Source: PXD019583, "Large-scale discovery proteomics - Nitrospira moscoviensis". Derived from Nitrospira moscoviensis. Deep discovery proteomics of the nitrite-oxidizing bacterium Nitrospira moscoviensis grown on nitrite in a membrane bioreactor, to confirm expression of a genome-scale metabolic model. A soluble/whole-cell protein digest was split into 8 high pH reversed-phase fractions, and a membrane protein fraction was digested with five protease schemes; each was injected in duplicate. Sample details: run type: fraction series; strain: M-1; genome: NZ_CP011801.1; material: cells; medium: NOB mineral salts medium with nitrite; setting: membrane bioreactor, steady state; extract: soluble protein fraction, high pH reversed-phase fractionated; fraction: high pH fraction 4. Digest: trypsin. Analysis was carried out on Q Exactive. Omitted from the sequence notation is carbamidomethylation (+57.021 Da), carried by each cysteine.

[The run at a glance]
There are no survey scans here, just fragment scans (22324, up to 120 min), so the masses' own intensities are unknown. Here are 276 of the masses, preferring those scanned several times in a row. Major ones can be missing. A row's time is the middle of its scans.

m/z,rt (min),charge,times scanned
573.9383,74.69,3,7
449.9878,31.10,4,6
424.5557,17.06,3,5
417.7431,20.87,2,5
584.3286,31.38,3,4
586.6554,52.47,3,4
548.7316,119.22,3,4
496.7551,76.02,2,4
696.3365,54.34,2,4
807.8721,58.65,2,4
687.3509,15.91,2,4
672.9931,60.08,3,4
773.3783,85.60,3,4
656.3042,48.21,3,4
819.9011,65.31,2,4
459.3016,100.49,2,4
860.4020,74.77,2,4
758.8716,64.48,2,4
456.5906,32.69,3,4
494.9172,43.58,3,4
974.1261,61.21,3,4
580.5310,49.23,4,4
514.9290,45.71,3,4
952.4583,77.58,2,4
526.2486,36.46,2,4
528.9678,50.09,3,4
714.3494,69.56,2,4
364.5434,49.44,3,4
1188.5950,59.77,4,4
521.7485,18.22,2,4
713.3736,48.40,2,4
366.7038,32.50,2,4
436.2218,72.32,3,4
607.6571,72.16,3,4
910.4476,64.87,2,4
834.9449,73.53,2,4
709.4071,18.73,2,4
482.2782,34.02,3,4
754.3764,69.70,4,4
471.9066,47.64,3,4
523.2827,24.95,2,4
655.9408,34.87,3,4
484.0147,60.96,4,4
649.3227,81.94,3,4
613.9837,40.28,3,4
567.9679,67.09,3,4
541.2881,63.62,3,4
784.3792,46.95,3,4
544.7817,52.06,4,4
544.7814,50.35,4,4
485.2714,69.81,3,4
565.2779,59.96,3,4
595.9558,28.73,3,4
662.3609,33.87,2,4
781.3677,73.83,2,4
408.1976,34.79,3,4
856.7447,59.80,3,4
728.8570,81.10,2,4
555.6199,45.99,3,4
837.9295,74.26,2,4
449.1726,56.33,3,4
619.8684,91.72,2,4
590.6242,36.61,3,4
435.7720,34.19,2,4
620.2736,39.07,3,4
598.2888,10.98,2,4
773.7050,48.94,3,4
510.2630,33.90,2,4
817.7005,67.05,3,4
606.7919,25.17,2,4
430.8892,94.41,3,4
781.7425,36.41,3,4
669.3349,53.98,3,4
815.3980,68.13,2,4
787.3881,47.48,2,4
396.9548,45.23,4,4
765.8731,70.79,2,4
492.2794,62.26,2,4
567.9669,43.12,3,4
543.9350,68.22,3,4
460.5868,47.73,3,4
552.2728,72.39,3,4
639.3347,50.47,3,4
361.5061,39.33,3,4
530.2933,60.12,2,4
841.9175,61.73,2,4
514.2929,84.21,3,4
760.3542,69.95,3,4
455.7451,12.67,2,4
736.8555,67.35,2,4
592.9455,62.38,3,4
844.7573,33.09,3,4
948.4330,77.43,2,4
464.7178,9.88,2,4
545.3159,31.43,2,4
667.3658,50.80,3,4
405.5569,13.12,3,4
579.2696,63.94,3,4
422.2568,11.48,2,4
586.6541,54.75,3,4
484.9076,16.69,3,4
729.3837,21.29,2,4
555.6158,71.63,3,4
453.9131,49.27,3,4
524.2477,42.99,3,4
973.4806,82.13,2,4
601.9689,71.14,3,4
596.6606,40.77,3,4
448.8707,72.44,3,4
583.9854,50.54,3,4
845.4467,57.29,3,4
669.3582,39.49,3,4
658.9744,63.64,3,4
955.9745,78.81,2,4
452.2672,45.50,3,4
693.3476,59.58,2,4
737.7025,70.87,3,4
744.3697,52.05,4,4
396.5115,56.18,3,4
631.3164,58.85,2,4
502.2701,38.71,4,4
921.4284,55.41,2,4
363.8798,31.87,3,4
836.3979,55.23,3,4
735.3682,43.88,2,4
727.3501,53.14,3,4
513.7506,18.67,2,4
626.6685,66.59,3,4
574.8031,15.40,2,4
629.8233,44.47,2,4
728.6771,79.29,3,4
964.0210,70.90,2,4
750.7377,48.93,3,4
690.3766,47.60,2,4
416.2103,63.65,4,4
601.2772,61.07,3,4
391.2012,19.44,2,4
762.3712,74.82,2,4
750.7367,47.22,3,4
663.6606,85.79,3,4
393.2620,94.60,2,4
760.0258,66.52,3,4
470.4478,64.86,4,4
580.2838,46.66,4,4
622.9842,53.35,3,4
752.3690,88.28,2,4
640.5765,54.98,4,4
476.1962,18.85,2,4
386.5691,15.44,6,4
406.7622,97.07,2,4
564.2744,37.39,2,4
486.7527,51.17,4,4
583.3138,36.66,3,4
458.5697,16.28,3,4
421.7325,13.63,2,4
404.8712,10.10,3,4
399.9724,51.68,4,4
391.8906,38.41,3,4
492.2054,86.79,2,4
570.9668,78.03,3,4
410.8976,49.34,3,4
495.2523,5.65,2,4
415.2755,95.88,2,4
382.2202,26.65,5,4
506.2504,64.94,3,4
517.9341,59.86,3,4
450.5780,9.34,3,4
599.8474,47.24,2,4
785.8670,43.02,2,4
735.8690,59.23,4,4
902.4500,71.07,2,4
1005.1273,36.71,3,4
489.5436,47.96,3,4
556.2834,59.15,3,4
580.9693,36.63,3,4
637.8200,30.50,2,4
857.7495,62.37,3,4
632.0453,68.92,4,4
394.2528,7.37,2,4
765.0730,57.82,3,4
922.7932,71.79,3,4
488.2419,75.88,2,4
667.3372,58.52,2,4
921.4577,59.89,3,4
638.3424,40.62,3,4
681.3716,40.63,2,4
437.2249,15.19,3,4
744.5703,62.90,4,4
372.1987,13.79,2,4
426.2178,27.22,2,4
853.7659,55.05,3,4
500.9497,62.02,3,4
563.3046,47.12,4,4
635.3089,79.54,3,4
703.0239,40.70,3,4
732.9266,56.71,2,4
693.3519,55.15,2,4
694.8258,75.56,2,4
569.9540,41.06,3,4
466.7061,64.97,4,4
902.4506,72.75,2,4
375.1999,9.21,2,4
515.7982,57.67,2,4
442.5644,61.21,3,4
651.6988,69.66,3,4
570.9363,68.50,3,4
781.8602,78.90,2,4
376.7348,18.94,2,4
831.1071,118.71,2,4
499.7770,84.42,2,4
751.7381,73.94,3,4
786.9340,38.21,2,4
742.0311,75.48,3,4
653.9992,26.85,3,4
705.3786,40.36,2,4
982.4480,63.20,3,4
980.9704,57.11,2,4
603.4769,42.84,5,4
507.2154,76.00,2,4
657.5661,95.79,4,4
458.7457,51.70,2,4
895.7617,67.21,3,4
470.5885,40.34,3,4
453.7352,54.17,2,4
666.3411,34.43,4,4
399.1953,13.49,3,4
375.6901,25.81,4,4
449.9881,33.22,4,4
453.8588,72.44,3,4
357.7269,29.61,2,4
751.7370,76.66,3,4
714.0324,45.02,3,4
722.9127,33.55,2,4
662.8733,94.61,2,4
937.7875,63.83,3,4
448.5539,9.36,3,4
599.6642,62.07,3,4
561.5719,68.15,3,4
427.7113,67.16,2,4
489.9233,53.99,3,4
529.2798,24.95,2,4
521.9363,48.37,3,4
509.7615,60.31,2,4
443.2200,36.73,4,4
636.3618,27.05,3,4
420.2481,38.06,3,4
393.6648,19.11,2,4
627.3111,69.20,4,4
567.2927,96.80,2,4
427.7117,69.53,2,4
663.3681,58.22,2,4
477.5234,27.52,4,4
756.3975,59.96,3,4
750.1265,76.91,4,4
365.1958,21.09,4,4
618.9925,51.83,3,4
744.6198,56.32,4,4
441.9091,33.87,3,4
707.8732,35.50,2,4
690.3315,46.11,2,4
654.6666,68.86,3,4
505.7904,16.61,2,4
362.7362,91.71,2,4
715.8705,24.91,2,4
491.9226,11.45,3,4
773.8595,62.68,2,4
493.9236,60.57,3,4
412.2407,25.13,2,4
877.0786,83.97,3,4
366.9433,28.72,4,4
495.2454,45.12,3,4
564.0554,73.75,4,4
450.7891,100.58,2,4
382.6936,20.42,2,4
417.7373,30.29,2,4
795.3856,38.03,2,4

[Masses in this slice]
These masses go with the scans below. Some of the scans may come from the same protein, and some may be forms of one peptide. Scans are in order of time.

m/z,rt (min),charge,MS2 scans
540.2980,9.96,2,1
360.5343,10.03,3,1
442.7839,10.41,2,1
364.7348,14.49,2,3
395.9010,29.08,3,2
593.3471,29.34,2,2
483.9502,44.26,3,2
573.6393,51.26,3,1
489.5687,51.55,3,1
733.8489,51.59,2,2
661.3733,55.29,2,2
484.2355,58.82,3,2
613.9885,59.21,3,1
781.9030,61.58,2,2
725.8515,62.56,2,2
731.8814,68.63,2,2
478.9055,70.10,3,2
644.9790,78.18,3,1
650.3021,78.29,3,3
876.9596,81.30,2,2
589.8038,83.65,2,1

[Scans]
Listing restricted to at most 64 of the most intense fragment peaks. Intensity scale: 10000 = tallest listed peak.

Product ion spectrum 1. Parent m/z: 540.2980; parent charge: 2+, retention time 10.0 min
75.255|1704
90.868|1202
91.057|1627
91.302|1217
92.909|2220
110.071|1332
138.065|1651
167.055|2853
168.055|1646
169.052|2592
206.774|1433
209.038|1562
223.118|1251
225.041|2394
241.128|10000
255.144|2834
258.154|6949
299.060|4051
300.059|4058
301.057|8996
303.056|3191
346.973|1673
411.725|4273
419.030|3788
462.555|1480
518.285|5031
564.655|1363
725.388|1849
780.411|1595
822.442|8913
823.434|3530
Peak labels:
725.388: y_7
822.442: y_8
411.725: y_8++
258.154: b_2
255.144: y_2-NH3
241.128: b_2-NH3
Proposed sequence: TRPPSTPAPR
Confidence: possible

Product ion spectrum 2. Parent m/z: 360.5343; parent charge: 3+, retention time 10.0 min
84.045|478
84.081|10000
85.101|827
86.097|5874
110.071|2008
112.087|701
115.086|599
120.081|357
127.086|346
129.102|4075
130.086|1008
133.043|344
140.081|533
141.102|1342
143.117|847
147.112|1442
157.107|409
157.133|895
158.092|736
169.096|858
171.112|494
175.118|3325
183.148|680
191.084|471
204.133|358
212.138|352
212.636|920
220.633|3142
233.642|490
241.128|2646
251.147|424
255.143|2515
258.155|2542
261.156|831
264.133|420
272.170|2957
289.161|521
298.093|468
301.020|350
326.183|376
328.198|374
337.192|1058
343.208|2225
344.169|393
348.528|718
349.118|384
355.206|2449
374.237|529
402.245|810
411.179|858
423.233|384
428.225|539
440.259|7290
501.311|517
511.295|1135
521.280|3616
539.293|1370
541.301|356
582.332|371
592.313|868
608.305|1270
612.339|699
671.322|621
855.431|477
Peak labels:
175.118: y_1
272.170: y_2
343.208: y_3
440.259: y_4
220.633: y_4++
541.301: y_5
258.155: b_2
355.206: b_3
539.293: b_5
157.107: y_1-H2O
158.092: y_1-NH3
255.143: y_2-NH3
326.183: y_3-NH3
423.233: y_4-NH3
241.128: b_2-NH3
337.192: b_3-H2O
521.280: b_5-H2O
511.295: a_5
141.102: int PA-CO
169.096: int PA
112.087: imm R-NH3
Proposed sequence: TRPPSTPAPR
Confidence: confident

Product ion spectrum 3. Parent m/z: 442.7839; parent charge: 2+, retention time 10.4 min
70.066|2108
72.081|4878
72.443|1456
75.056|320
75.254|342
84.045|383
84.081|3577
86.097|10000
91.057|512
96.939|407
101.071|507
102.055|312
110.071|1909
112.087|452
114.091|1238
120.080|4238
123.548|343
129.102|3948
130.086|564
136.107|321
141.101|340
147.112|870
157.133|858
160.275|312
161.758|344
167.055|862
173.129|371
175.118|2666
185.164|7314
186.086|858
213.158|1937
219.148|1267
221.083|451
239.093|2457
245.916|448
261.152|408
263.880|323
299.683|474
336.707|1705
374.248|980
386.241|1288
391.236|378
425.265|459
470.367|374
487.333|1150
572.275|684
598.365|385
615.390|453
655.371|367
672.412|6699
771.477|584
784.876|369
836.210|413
Peak labels:
175.118: y_1
374.248: y_3
487.333: y_4
615.390: y_5
672.412: y_6
336.707: y_6++
771.477: y_7
386.241: y_7++
213.158: b_2
598.365: y_5-NH3
299.683: y_5-NH3++
185.164: a_2
186.086: int GQ
72.081: imm V
84.045: imm Q-NH3
84.081: imm K-NH3
86.097: imm L/I
101.071: imm Q
112.087: imm R-NH3
Proposed sequence: LVGQIAKR
Confidence: confident

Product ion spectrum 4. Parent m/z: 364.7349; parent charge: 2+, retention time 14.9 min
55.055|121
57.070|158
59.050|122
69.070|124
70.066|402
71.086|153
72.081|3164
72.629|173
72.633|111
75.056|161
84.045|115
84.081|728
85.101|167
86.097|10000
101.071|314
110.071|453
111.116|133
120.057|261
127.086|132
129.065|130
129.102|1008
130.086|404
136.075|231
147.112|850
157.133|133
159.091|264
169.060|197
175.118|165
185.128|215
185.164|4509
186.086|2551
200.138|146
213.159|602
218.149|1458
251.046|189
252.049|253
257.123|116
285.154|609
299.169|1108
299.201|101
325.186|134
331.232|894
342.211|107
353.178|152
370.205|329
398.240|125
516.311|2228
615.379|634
Compared with scan 3, the neutral mass is about 156.10 Da lighter. The peaks in common include scan 3's b_2. Shifted by that mass: that scan's y_3 to 218.149 (y_2 here), y_4 to 331.232 (y_3 here), y_6 to 516.311 (y_5 here), y_7 to 615.379 (y_6 here).
Peak labels:
147.112: y_1
218.149: y_2
331.232: y_3
516.311: y_5
615.379: y_6
213.159: b_2
398.240: b_4
129.102: y_1-H2O
130.086: y_1-NH3
200.138: y_2-H2O
185.164: a_2
157.133: int IA-CO
185.128: int IA
186.086: int GQ
285.154: int VGQ
299.169: int GQI
370.205: int GQIA
72.081: imm V
84.045: imm Q-NH3
84.081: imm K-NH3
86.097: imm L/I
101.071: imm Q
Proposed sequence: LVGQIAK
Confidence: confident

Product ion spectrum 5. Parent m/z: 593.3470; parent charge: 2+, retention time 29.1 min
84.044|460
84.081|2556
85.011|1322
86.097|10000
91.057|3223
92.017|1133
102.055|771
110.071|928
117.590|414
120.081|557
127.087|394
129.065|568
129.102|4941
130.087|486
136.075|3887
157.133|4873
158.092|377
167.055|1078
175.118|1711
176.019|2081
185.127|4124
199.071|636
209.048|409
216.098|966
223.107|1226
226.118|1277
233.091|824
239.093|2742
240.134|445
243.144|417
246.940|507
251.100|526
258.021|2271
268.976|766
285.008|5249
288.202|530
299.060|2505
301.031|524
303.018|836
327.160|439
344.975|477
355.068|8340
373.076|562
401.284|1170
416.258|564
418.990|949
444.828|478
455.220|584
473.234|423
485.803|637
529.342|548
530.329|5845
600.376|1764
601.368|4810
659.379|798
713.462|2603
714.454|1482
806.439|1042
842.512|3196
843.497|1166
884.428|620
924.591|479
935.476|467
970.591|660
Peak labels:
175.118: y_1
288.202: y_2
416.258: y_3
529.342: y_4
600.376: y_5
713.462: y_6
842.512: y_7
970.591: y_8
485.803: y_8++
216.098: b_2
473.234: b_4
158.092: y_1-NH3
199.071: b_2-NH3
327.160: b_3-NH3
455.220: b_4-H2O
84.044: imm E-H2O
84.081: imm K-NH3
86.097: imm L/I
102.055: imm E
Proposed sequence: TNKEIALQLR
Confidence: confident

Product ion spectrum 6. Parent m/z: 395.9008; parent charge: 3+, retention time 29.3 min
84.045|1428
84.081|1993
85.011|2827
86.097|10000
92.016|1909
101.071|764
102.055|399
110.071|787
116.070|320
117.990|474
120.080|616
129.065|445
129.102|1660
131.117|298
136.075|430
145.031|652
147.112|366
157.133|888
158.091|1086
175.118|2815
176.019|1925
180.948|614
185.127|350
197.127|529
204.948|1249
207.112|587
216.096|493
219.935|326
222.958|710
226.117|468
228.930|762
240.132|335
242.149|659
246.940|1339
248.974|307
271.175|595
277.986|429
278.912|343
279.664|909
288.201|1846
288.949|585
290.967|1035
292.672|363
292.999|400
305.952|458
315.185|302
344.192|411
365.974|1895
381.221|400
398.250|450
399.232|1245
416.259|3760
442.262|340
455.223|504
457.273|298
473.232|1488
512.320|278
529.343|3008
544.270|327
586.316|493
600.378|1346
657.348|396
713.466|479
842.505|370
The same neutral mass as scan 5, in a different charge state and at about the same time. Recurring here: that scan's b_4, y_1, y_2, y_3, y_4, y_5, y_6 and y_7.
Peak labels:
175.118: y_1
288.201: y_2
416.259: y_3
529.343: y_4
600.378: y_5
713.466: y_6
842.505: y_7
216.096: b_2
344.192: b_3
473.232: b_4
586.316: b_5
657.348: b_6
158.091: y_1-NH3
271.175: y_2-NH3
398.250: y_3-H2O
399.232: y_3-NH3
512.320: y_4-NH3
455.223: b_4-H2O
157.133: int IA-CO
185.127: int IA
242.149: int LQ
442.262: int KEIA
84.045: imm E-H2O
84.081: imm K-NH3
86.097: imm L/I
101.071: imm Q
102.055: imm E
Proposed sequence: TNKEIALQLR
Confidence: confident

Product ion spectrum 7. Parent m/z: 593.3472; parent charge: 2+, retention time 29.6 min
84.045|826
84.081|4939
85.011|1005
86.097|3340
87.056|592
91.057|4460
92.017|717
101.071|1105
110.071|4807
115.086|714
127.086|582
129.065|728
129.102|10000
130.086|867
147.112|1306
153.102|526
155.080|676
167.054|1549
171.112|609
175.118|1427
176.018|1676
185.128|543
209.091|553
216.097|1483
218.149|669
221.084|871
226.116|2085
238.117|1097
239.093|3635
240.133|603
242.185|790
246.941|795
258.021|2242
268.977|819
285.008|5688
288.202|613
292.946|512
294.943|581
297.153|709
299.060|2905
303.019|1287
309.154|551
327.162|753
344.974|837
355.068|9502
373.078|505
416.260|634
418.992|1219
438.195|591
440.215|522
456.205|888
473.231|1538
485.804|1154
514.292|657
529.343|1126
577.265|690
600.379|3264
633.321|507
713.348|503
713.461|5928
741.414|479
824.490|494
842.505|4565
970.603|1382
The same precursor as scan 5 and at about the same time. Shared peaks include that scan's y_2, y_3, y_4, y_5, y_6, y_7, y_8 and y_8++.
Peak labels:
175.118: y_1
288.202: y_2
416.260: y_3
529.343: y_4
600.379: y_5
713.461: y_6
842.505: y_7
970.603: y_8
485.804: y_8++
216.097: b_2
473.231: b_4
824.490: y_7-H2O
327.162: b_3-NH3
456.205: b_4-NH3
84.045: imm E-H2O
84.081: imm K-NH3
86.097: imm L/I
87.056: imm N
101.071: imm Q
Proposed sequence: TNKEIALQLR
Confidence: confident

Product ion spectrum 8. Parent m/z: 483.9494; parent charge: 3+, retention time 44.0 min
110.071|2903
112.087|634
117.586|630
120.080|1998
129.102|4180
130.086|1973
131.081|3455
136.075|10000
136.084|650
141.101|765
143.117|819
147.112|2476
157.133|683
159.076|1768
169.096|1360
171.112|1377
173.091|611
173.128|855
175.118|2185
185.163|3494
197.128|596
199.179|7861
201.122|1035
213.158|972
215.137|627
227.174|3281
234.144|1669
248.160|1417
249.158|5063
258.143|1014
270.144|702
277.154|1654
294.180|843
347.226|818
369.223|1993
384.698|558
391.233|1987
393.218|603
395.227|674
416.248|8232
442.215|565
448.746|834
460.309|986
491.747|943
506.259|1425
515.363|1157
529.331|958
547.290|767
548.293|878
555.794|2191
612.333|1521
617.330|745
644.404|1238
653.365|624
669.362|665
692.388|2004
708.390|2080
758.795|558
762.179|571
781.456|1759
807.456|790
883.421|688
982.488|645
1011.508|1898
Peak labels:
147.112: y_1
515.363: y_4
644.404: y_5
781.456: y_6
391.233: y_6++
448.746: y_7++
1011.508: y_8
506.259: y_8++
555.794: y_9++
612.333: y_10++
227.174: b_2
129.102: y_1-H2O
130.086: y_1-NH3
199.179: a_2
110.071: imm H
112.087: imm R-NH3
Proposed sequence: LLIVDDHELVRK
Confidence: confident

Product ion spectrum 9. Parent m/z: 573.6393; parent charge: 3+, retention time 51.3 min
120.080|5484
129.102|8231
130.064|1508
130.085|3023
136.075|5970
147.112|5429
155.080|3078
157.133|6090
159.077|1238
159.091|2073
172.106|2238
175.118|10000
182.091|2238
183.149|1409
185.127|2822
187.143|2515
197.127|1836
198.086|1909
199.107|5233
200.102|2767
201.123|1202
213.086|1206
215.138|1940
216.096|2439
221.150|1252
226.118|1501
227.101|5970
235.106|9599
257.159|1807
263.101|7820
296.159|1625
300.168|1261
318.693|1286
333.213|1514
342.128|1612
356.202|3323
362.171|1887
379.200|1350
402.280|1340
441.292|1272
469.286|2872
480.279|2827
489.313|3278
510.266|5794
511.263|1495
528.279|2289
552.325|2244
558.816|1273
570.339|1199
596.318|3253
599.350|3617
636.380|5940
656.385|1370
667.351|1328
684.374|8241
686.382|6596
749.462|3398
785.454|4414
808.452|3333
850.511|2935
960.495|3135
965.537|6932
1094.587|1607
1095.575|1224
Peak labels:
175.118: y_1
402.280: y_3
489.313: y_4
636.380: y_5
318.693: y_5++
749.462: y_6
850.511: y_7
965.537: y_8
1094.587: y_9
596.318: y_10++
200.102: b_2
528.279: b_5
182.091: b_2-H2O
296.159: b_3-NH3
510.266: b_5-H2O
172.106: a_2
342.128: int PEN[Deamidated]
120.080: imm F
Proposed sequence: QAITNPEN[Deamidated]TIFSVKR
Confidence: confident

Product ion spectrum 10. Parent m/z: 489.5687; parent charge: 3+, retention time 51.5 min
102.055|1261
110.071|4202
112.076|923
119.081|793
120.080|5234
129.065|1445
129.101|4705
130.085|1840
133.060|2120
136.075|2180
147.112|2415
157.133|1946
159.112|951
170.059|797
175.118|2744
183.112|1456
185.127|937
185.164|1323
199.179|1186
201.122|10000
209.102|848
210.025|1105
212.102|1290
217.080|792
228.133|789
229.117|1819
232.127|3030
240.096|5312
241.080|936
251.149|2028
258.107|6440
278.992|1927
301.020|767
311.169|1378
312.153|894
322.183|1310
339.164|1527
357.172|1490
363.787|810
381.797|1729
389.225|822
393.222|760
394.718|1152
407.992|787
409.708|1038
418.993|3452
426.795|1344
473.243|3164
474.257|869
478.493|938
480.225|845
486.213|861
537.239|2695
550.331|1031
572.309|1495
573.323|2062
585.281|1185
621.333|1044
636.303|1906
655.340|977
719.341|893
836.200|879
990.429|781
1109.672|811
Peak labels:
175.118: y_1
212.102: y_3++
480.225: y_4
537.239: y_5
636.303: y_6
229.117: b_2
357.172: b_3
486.213: b_4
585.281: b_5
473.243: y_5-CH4SO
572.309: y_6-CH4SO
719.341: y_7-CH4SO
339.164: b_3-H2O
201.122: a_2
102.055: imm E
Proposed sequence: DIQEVVM[Oxidation]VGGM[Oxidation]TR
Confidence: confident

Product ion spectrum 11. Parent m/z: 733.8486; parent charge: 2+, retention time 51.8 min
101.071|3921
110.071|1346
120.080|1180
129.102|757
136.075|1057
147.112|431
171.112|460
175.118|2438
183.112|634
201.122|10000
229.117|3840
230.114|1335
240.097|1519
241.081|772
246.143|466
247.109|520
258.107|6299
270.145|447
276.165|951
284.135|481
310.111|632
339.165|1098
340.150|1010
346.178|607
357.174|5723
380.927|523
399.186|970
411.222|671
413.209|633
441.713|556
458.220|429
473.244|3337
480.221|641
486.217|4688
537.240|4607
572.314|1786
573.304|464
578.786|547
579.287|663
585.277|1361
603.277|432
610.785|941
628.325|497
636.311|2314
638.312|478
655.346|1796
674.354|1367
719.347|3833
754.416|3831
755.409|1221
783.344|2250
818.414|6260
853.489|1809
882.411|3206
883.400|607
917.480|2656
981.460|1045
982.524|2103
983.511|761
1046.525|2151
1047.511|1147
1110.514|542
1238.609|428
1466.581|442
The same neutral mass as scan 10, in a different charge state and at about the same time. Recurring here: that scan's b_2, b_3, b_4, b_5, y_1, y_4, y_5 and y_6.
Peak labels:
175.118: y_1
276.165: y_2
480.221: y_4
537.240: y_5
636.311: y_6
783.344: y_7
882.411: y_8
441.713: y_8++
1110.514: y_10
229.117: b_2
357.174: b_3
486.217: b_4
585.277: b_5
473.244: y_5-CH4SO
572.314: y_6-CH4SO
719.347: y_7-CH4SO
818.414: y_8-CH4SO
917.480: y_9-CH4SO
1046.525: y_10-CH4SO
610.785: y_11-H2O++
339.165: b_3-H2O
340.150: b_3-NH3
201.122: a_2
458.220: a_4
230.114: int QE-CO
240.097: int QE-H2O
247.109: int VM[Oxidation]
258.107: int QE
346.178: int VVM[Oxidation]
101.071: imm Q
Proposed sequence: DIQEVVM[Oxidation]VGGM[Oxidation]TR
Confidence: confident

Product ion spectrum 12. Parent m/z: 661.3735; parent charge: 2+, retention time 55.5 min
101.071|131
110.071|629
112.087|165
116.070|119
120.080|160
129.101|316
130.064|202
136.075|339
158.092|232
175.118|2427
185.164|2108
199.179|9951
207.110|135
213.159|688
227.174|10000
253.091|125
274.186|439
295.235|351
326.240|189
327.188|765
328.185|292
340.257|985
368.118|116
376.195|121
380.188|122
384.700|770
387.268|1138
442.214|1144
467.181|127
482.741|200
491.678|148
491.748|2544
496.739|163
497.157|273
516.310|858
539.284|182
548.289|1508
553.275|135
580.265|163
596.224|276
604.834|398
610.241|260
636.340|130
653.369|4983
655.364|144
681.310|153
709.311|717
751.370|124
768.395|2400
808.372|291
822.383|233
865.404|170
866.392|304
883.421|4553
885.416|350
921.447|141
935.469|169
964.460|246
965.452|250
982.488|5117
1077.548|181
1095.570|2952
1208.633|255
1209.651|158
Relative to scan 8, the neutral mass is about 128.09 Da lighter. Recurring here: that scan's b_2. Moved by the same mass, divided by the ion's charge: that scan's y_4 to 387.268 (y_3 here), y_5 to 516.310 (y_4 here), y_6 to 653.369 (y_5 here), y_6++ to 327.188 (y_5++ here), y_7++ to 384.700 (y_6++ here).
Peak labels:
175.118: y_1
274.186: y_2
387.268: y_3
516.310: y_4
653.369: y_5
327.188: y_5++
768.395: y_6
384.700: y_6++
883.421: y_7
442.214: y_7++
982.488: y_8
491.748: y_8++
1095.570: y_9
548.289: y_9++
604.834: y_10++
227.174: b_2
340.257: b_3
935.469: b_8
158.092: y_1-NH3
636.340: y_5-NH3
751.370: y_6-NH3
865.404: y_7-H2O
866.392: y_7-NH3
482.741: y_8-H2O++
539.284: y_9-H2O++
199.179: a_2
185.164: int IV-CO
213.159: int IV
253.091: int DH
326.240: int LIV
328.185: int IVD
368.118: int DDH
380.188: int HEL
497.157: int DDHE
110.071: imm H
112.087: imm R-NH3
Proposed sequence: LLIVDDHELVR
Confidence: confident

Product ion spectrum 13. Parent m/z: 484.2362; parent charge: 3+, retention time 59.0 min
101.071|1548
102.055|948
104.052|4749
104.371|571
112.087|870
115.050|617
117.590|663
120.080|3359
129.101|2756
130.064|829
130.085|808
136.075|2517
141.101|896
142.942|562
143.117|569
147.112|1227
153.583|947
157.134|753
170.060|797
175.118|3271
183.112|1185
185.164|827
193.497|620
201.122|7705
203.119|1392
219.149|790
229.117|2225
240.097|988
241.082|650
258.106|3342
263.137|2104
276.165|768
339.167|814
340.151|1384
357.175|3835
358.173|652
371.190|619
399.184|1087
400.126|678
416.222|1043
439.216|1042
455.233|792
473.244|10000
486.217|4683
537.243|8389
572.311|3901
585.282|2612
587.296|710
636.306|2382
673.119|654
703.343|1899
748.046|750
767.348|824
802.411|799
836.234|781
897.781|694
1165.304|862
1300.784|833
Compared with scan 11, the neutral mass is about 16.00 Da lighter. Shared peaks include scan 11's b_2, b_3, b_4, b_5, y_1, y_2, y_5 and y_6. Shifted by that mass: that scan's y_7 to 767.348.
Peak labels:
175.118: y_1
276.165: y_2
537.243: y_5
636.306: y_6
767.348: y_7
229.117: b_2
357.175: b_3
486.217: b_4
585.282: b_5
416.222: y_4-CH4SO
473.244: y_5-CH4SO
572.311: y_6-CH4SO
339.167: b_3-H2O
340.151: b_3-NH3
201.122: a_2
115.050: int GG
240.097: int QE-H2O
258.106: int QE
371.190: int IQE
101.071: imm Q
102.055: imm E
104.052: imm M
112.087: imm R-NH3
Proposed sequence: DIQEVVMVGGM[Oxidation]TR
Confidence: confident

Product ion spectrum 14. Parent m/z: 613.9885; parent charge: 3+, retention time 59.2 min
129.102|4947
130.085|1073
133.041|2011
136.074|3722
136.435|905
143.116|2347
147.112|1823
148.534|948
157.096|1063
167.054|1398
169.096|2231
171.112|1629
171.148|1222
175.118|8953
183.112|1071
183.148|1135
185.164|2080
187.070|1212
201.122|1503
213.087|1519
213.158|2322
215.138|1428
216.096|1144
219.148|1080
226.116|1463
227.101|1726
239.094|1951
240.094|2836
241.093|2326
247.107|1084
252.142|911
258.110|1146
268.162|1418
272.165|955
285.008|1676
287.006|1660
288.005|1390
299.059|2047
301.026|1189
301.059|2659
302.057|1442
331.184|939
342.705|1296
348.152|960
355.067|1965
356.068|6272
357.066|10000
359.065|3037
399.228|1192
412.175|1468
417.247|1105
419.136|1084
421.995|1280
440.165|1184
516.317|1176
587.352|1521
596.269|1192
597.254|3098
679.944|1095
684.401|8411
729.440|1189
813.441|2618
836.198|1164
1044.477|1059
Peak labels:
175.118: y_1
417.247: y_3
516.317: y_4
587.352: y_5
684.401: y_6
342.705: y_6++
813.441: y_7
213.158: b_2
399.228: y_3-H2O
185.164: a_2
226.116: int GPA
133.041: imm C(cam)
Proposed sequence: IVCTIGPASQEPAVLER
Confidence: probable

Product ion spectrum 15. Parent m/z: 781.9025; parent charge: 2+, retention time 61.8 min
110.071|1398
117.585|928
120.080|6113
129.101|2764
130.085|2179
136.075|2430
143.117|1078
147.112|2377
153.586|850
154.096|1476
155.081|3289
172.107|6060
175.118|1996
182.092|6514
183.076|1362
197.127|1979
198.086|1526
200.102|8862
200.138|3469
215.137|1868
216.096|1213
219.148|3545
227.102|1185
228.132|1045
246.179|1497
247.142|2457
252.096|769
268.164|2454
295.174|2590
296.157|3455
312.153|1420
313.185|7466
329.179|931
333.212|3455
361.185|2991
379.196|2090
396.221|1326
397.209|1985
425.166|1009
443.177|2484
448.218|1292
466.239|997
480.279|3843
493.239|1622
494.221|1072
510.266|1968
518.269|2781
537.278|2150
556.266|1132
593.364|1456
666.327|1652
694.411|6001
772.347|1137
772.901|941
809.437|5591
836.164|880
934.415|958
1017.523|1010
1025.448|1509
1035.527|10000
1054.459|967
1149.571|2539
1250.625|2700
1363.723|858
Compared with scan 9, the neutral mass is about 156.11 Da lighter. The peaks in common include scan 9's b_2. Moved by the same mass: scan 9's y_3 to 246.179 (y_2 here), y_4 to 333.212 (y_3 here), y_5 to 480.279 (y_4 here), y_6 to 593.364 (y_5 here), y_7 to 694.411 (y_6 here).
Peak labels:
147.112: y_1
246.179: y_2
333.212: y_3
480.279: y_4
593.364: y_5
694.411: y_6
809.437: y_7
1035.527: y_9
518.269: y_9++
1149.571: y_10
1250.625: y_11
200.102: b_2
313.185: b_3
129.101: y_1-H2O
130.085: y_1-NH3
1017.523: y_9-H2O
182.092: b_2-H2O
183.076: b_2-NH3
295.174: b_3-H2O
296.157: b_3-NH3
396.221: b_4-H2O
397.209: b_4-NH3
510.266: b_5-H2O
172.107: a_2
772.901: precursor-H2O++
197.127: int IT-H2O
198.086: int TN-H2O
215.137: int IT
216.096: int TN
227.102: int PE
329.179: int ITN
443.177: int PEN[Deamidated]T
120.080: imm F
Proposed sequence: QAITNPEN[Deamidated]TIFSVK
Confidence: confident

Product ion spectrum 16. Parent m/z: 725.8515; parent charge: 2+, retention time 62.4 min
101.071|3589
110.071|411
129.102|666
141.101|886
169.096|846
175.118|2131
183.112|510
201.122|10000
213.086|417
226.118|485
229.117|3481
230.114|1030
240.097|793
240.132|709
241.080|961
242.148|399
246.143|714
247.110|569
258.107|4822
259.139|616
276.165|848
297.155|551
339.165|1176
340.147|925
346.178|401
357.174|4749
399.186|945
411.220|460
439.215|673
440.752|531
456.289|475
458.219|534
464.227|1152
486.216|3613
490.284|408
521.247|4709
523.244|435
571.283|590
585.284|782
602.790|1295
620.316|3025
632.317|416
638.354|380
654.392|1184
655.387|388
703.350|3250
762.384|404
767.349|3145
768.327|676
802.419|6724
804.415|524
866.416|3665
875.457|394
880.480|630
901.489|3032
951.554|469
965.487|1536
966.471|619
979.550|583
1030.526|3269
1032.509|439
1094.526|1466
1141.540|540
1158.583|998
Same neutral mass as scan 13, at another charge, but 3 min later. A modification may sit on another residue here, which would move the fragments between the two sites. Recurring here: scan 13's b_2, b_3, b_4, b_5, y_1, y_2 and y_7.
Peak labels:
175.118: y_1
276.165: y_2
464.227: y_4
521.247: y_5
620.316: y_6
767.349: y_7
866.416: y_8
965.487: y_9
1094.526: y_10
229.117: b_2
357.174: b_3
486.216: b_4
585.284: b_5
259.139: y_2-NH3
703.350: y_7-CH4SO
802.419: y_8-CH4SO
901.489: y_9-CH4SO
1030.526: y_10-CH4SO
1158.583: y_11-CH4SO
602.790: y_11-H2O++
339.165: b_3-H2O
340.147: b_3-NH3
201.122: a_2
458.219: a_4
230.114: int QE-CO
240.097: int QE-H2O
242.148: int IQ
247.110: int VM[Oxidation]
258.107: int QE
346.178: int VVM[Oxidation]
101.071: imm Q
Proposed sequence: DIQEVVM[Oxidation]VGGMTR
Confidence: confident

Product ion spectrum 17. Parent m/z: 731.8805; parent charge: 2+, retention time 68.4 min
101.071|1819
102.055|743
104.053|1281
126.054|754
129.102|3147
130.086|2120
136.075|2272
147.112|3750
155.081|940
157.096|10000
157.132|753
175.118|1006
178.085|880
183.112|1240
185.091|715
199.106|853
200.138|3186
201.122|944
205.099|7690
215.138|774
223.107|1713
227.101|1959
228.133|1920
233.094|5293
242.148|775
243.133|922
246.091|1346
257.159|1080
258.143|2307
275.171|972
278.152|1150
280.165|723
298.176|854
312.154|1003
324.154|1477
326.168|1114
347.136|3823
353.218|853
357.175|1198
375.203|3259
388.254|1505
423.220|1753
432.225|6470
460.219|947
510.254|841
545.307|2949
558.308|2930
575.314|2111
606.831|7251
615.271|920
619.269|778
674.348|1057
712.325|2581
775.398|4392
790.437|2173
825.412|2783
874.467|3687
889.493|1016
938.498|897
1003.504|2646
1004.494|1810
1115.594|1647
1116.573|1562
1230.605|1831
Peak labels:
147.112: y_1
275.171: y_2
388.254: y_3
790.437: y_7
1115.594: y_10
558.308: y_10++
606.831: y_11++
129.102: y_1-H2O
130.086: y_1-NH3
257.159: y_2-H2O
258.143: y_2-NH3
233.094: b_2-H2O
223.107: a_2
324.154: int PPE
326.168: int PEV
423.220: int PPEV
510.254: int PPEVS
101.071: imm Q
102.055: imm E
104.053: imm M
136.075: imm Y
Proposed sequence: YSPPEVSAMILQK
Confidence: confident
Probable second peptide in the scan: TMNLEVTELGPMK, 2+, precursor 731.86. Ions: y_2 278.152, b_3 347.136, y_3 375.203, y_4 432.225, b_4 460.219, y_5 545.307, y_6 674.348, y_7 775.398, y_8 874.467, y_9 1003.504

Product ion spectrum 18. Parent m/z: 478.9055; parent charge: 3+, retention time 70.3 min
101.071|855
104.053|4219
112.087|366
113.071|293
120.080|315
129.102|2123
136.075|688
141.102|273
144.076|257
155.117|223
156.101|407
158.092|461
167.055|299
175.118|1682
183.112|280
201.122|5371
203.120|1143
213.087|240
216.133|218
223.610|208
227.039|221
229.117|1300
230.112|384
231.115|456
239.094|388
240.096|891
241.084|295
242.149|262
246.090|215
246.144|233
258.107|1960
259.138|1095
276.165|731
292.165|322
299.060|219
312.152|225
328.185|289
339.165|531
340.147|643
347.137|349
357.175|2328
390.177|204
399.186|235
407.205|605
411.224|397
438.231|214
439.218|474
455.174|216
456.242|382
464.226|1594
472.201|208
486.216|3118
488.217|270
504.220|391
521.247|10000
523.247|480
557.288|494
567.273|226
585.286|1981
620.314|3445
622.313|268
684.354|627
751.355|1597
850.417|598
Against scan 13, the neutral mass is about 15.99 Da lighter. The peaks in common include scan 13's b_2, b_3, b_4, b_5, y_1 and y_2. Moved by the same mass: that scan's y_5 to 521.247, y_6 to 620.314, y_7 to 751.355.
Peak labels:
175.118: y_1
276.165: y_2
407.205: y_3
464.226: y_4
521.247: y_5
620.314: y_6
751.355: y_7
850.417: y_8
229.117: b_2
357.175: b_3
486.216: b_4
585.286: b_5
684.354: b_6
158.092: y_1-NH3
259.138: y_2-NH3
390.177: y_3-NH3
223.610: y_4-H2O++
504.220: y_5-NH3
339.165: b_3-H2O
340.147: b_3-NH3
567.273: b_5-H2O
201.122: a_2
557.288: a_5
203.120: int VM-CO
230.112: int QE-CO
231.115: int VM
240.096: int QE-H2O
242.149: int IQ
246.090: int GGM
258.107: int QE
328.185: int EVV
347.137: int GGMT
456.242: int QEVV
101.071: imm Q
104.053: imm M
112.087: imm R-NH3
Proposed sequence: DIQEVVMVGGMTR
Confidence: confident

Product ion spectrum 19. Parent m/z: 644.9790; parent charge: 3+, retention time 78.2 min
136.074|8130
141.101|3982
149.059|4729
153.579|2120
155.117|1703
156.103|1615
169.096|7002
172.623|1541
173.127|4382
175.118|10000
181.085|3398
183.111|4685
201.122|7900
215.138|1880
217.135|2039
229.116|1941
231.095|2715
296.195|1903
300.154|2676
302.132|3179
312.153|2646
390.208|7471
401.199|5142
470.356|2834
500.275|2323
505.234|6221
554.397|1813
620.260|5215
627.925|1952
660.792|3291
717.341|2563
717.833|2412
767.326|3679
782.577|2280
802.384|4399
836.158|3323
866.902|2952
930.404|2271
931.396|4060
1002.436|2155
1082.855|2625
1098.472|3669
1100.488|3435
Peak labels: no assignments
Proposed sequence: no reliable match

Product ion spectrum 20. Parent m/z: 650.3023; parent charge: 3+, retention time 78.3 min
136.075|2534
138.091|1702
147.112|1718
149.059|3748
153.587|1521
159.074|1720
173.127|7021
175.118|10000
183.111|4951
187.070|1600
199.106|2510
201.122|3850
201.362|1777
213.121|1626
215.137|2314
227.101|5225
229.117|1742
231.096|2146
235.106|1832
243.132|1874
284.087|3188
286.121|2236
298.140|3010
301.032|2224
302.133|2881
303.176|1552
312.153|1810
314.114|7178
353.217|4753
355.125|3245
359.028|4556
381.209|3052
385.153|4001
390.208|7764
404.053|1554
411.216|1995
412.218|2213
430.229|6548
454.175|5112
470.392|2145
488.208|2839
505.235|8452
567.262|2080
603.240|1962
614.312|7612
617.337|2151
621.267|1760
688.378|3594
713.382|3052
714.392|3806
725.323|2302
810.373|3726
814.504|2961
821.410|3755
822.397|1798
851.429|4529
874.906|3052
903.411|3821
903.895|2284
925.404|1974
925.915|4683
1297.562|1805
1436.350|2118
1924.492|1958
Peak labels:
175.118: y_1
303.176: y_2
390.208: y_3
505.235: y_4
725.323: y_12++
810.373: y_14++
201.122: b_2
714.392: b_7
488.208: y_4-NH3
183.111: b_2-H2O
312.153: b_3-H2O
173.127: a_2
302.133: int TEA
136.075: imm Y
Proposed sequence: VTEAVITVPAYFDDSQR and a potassium ion in place of a proton (+37.956 Da), position not fixed by the fragments
Confidence: probable

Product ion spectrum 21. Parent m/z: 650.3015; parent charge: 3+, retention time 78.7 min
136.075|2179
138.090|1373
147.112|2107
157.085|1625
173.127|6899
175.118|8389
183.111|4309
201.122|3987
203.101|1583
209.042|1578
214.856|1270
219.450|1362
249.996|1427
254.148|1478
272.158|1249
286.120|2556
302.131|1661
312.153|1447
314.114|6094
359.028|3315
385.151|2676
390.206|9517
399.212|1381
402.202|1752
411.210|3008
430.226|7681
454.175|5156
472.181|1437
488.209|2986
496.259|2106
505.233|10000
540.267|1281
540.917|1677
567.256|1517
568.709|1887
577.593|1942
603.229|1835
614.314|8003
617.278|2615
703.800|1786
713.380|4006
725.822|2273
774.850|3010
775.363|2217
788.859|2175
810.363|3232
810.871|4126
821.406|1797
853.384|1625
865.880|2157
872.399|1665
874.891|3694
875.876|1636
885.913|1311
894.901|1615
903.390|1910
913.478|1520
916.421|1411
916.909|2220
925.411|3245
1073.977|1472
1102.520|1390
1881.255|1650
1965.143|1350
The same precursor as scan 20 and at about the same time. A modification may sit on another residue here, which would move the fragments between the two sites. Shared peaks include scan 20's b_2, y_1, y_3, y_4 and y_14++.
Peak labels:
175.118: y_1
390.206: y_3
505.233: y_4
568.709: y_9++
774.850: y_13++
810.363: y_14++
874.891: y_15++
925.411: y_16++
617.278: y_16+++
201.122: b_2
488.209: y_4-NH3
865.880: y_15-H2O++
916.909: y_16-NH3++
183.111: b_2-H2O
312.153: b_3-H2O
173.127: a_2
302.131: int TEA
136.075: imm Y
810.871: y_14++ 13C
Proposed sequence: VTEAVITVPAYFDDSQR plus a calcium ion in place of two protons (+37.947 Da), site not determined
Confidence: probable

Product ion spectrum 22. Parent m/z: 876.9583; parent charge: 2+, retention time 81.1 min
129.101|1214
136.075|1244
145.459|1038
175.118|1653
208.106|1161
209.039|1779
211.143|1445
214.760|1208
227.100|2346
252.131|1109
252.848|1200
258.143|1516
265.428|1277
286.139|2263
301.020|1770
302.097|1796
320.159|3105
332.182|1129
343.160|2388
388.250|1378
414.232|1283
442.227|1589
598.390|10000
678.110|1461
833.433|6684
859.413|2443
Peak labels:
388.250: y_3
598.390: y_5
286.139: b_3
343.160: b_4
442.227: b_5
129.101: y_1-H2O
258.143: a_3
414.232: a_5
Proposed sequence: GDLGVEMGPEAVPLLQK
Confidence: probable

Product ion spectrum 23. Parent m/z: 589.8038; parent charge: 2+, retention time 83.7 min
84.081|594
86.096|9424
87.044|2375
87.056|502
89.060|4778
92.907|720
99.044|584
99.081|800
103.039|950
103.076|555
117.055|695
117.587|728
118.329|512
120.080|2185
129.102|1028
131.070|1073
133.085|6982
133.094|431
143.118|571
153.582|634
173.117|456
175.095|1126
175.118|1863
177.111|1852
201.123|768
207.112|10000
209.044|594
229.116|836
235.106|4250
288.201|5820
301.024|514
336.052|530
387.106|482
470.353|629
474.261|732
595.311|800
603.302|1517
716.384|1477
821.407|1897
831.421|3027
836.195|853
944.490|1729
Peak labels:
175.118: y_1
288.201: y_2
474.261: y_4
603.302: y_5
716.384: y_6
831.421: y_7
944.490: y_8
235.106: b_2
207.112: a_2
201.123: int LD-CO
229.116: int LD
86.096: imm L/I
120.080: imm F
Proposed sequence: SFLDLEADLR
Confidence: confident

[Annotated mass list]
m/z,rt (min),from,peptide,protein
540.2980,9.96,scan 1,TRPPSTPAPR (uncertain),"devR, if the peptide is right"
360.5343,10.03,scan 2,TRPPSTPAPR,devR
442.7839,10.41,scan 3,LVGQIAKR,dnaK
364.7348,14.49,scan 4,LVGQIAK,dnaK
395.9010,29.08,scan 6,TNKEIALQLR,devR
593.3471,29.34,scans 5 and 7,TNKEIALQLR,devR
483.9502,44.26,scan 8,LLIVDDHELVRK,devR
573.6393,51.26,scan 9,QAITNPEN[Deamidated]TIFSVKR,dnaK
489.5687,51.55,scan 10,DIQEVVM[Oxidation]VGGM[Oxidation]TR,dnaK
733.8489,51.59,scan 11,DIQEVVM[Oxidation]VGGM[Oxidation]TR,dnaK
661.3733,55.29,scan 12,LLIVDDHELVR,devR
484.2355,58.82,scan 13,DIQEVVMVGGM[Oxidation]TR,dnaK
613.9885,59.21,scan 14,IVCTIGPASQEPAVLER,pyk
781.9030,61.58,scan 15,QAITNPEN[Deamidated]TIFSVK,dnaK
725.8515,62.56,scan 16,DIQEVVM[Oxidation]VGGMTR,dnaK
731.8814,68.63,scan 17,YSPPEVSAMILQK,dnaK
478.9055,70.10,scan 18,DIQEVVMVGGMTR,dnaK
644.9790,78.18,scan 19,unknown,-
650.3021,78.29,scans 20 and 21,"VTEAVITVPAYFDDSQR and a calcium ion in place of two protons (+37.947 Da), position not fixed by the fragments",dnaK
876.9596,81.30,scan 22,GDLGVEMGPEAVPLLQK,pyk
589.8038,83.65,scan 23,SFLDLEADLR,devR

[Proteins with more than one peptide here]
- Scans 2, 5, 6, 7, 8, 12 and 23: 5 peptides of Transcriptional regulatory protein DevR (DosR) (devR, A0A0K2G7Q0). These scans cover residues 8-19, 23-32, 143-152 and 173-182 of its 224 residues. Scan 1 may belong here too.
- Scans 3, 4, 9, 10, 11, 13, 15, 16, 17, 18, 20 and 21: 7 peptides of Chaperone protein DnaK (dnaK, A0A0K2GDF1). These scans cover residues 49-71, 110-122, 135-151 and 328-340 of its 639 residues.
- Scans 14 and 22: 2 peptides of Pyruvate kinase (pyk, A0A0K2GJ54). These scans cover residues 20-36 and 268-284 of its 496 residues.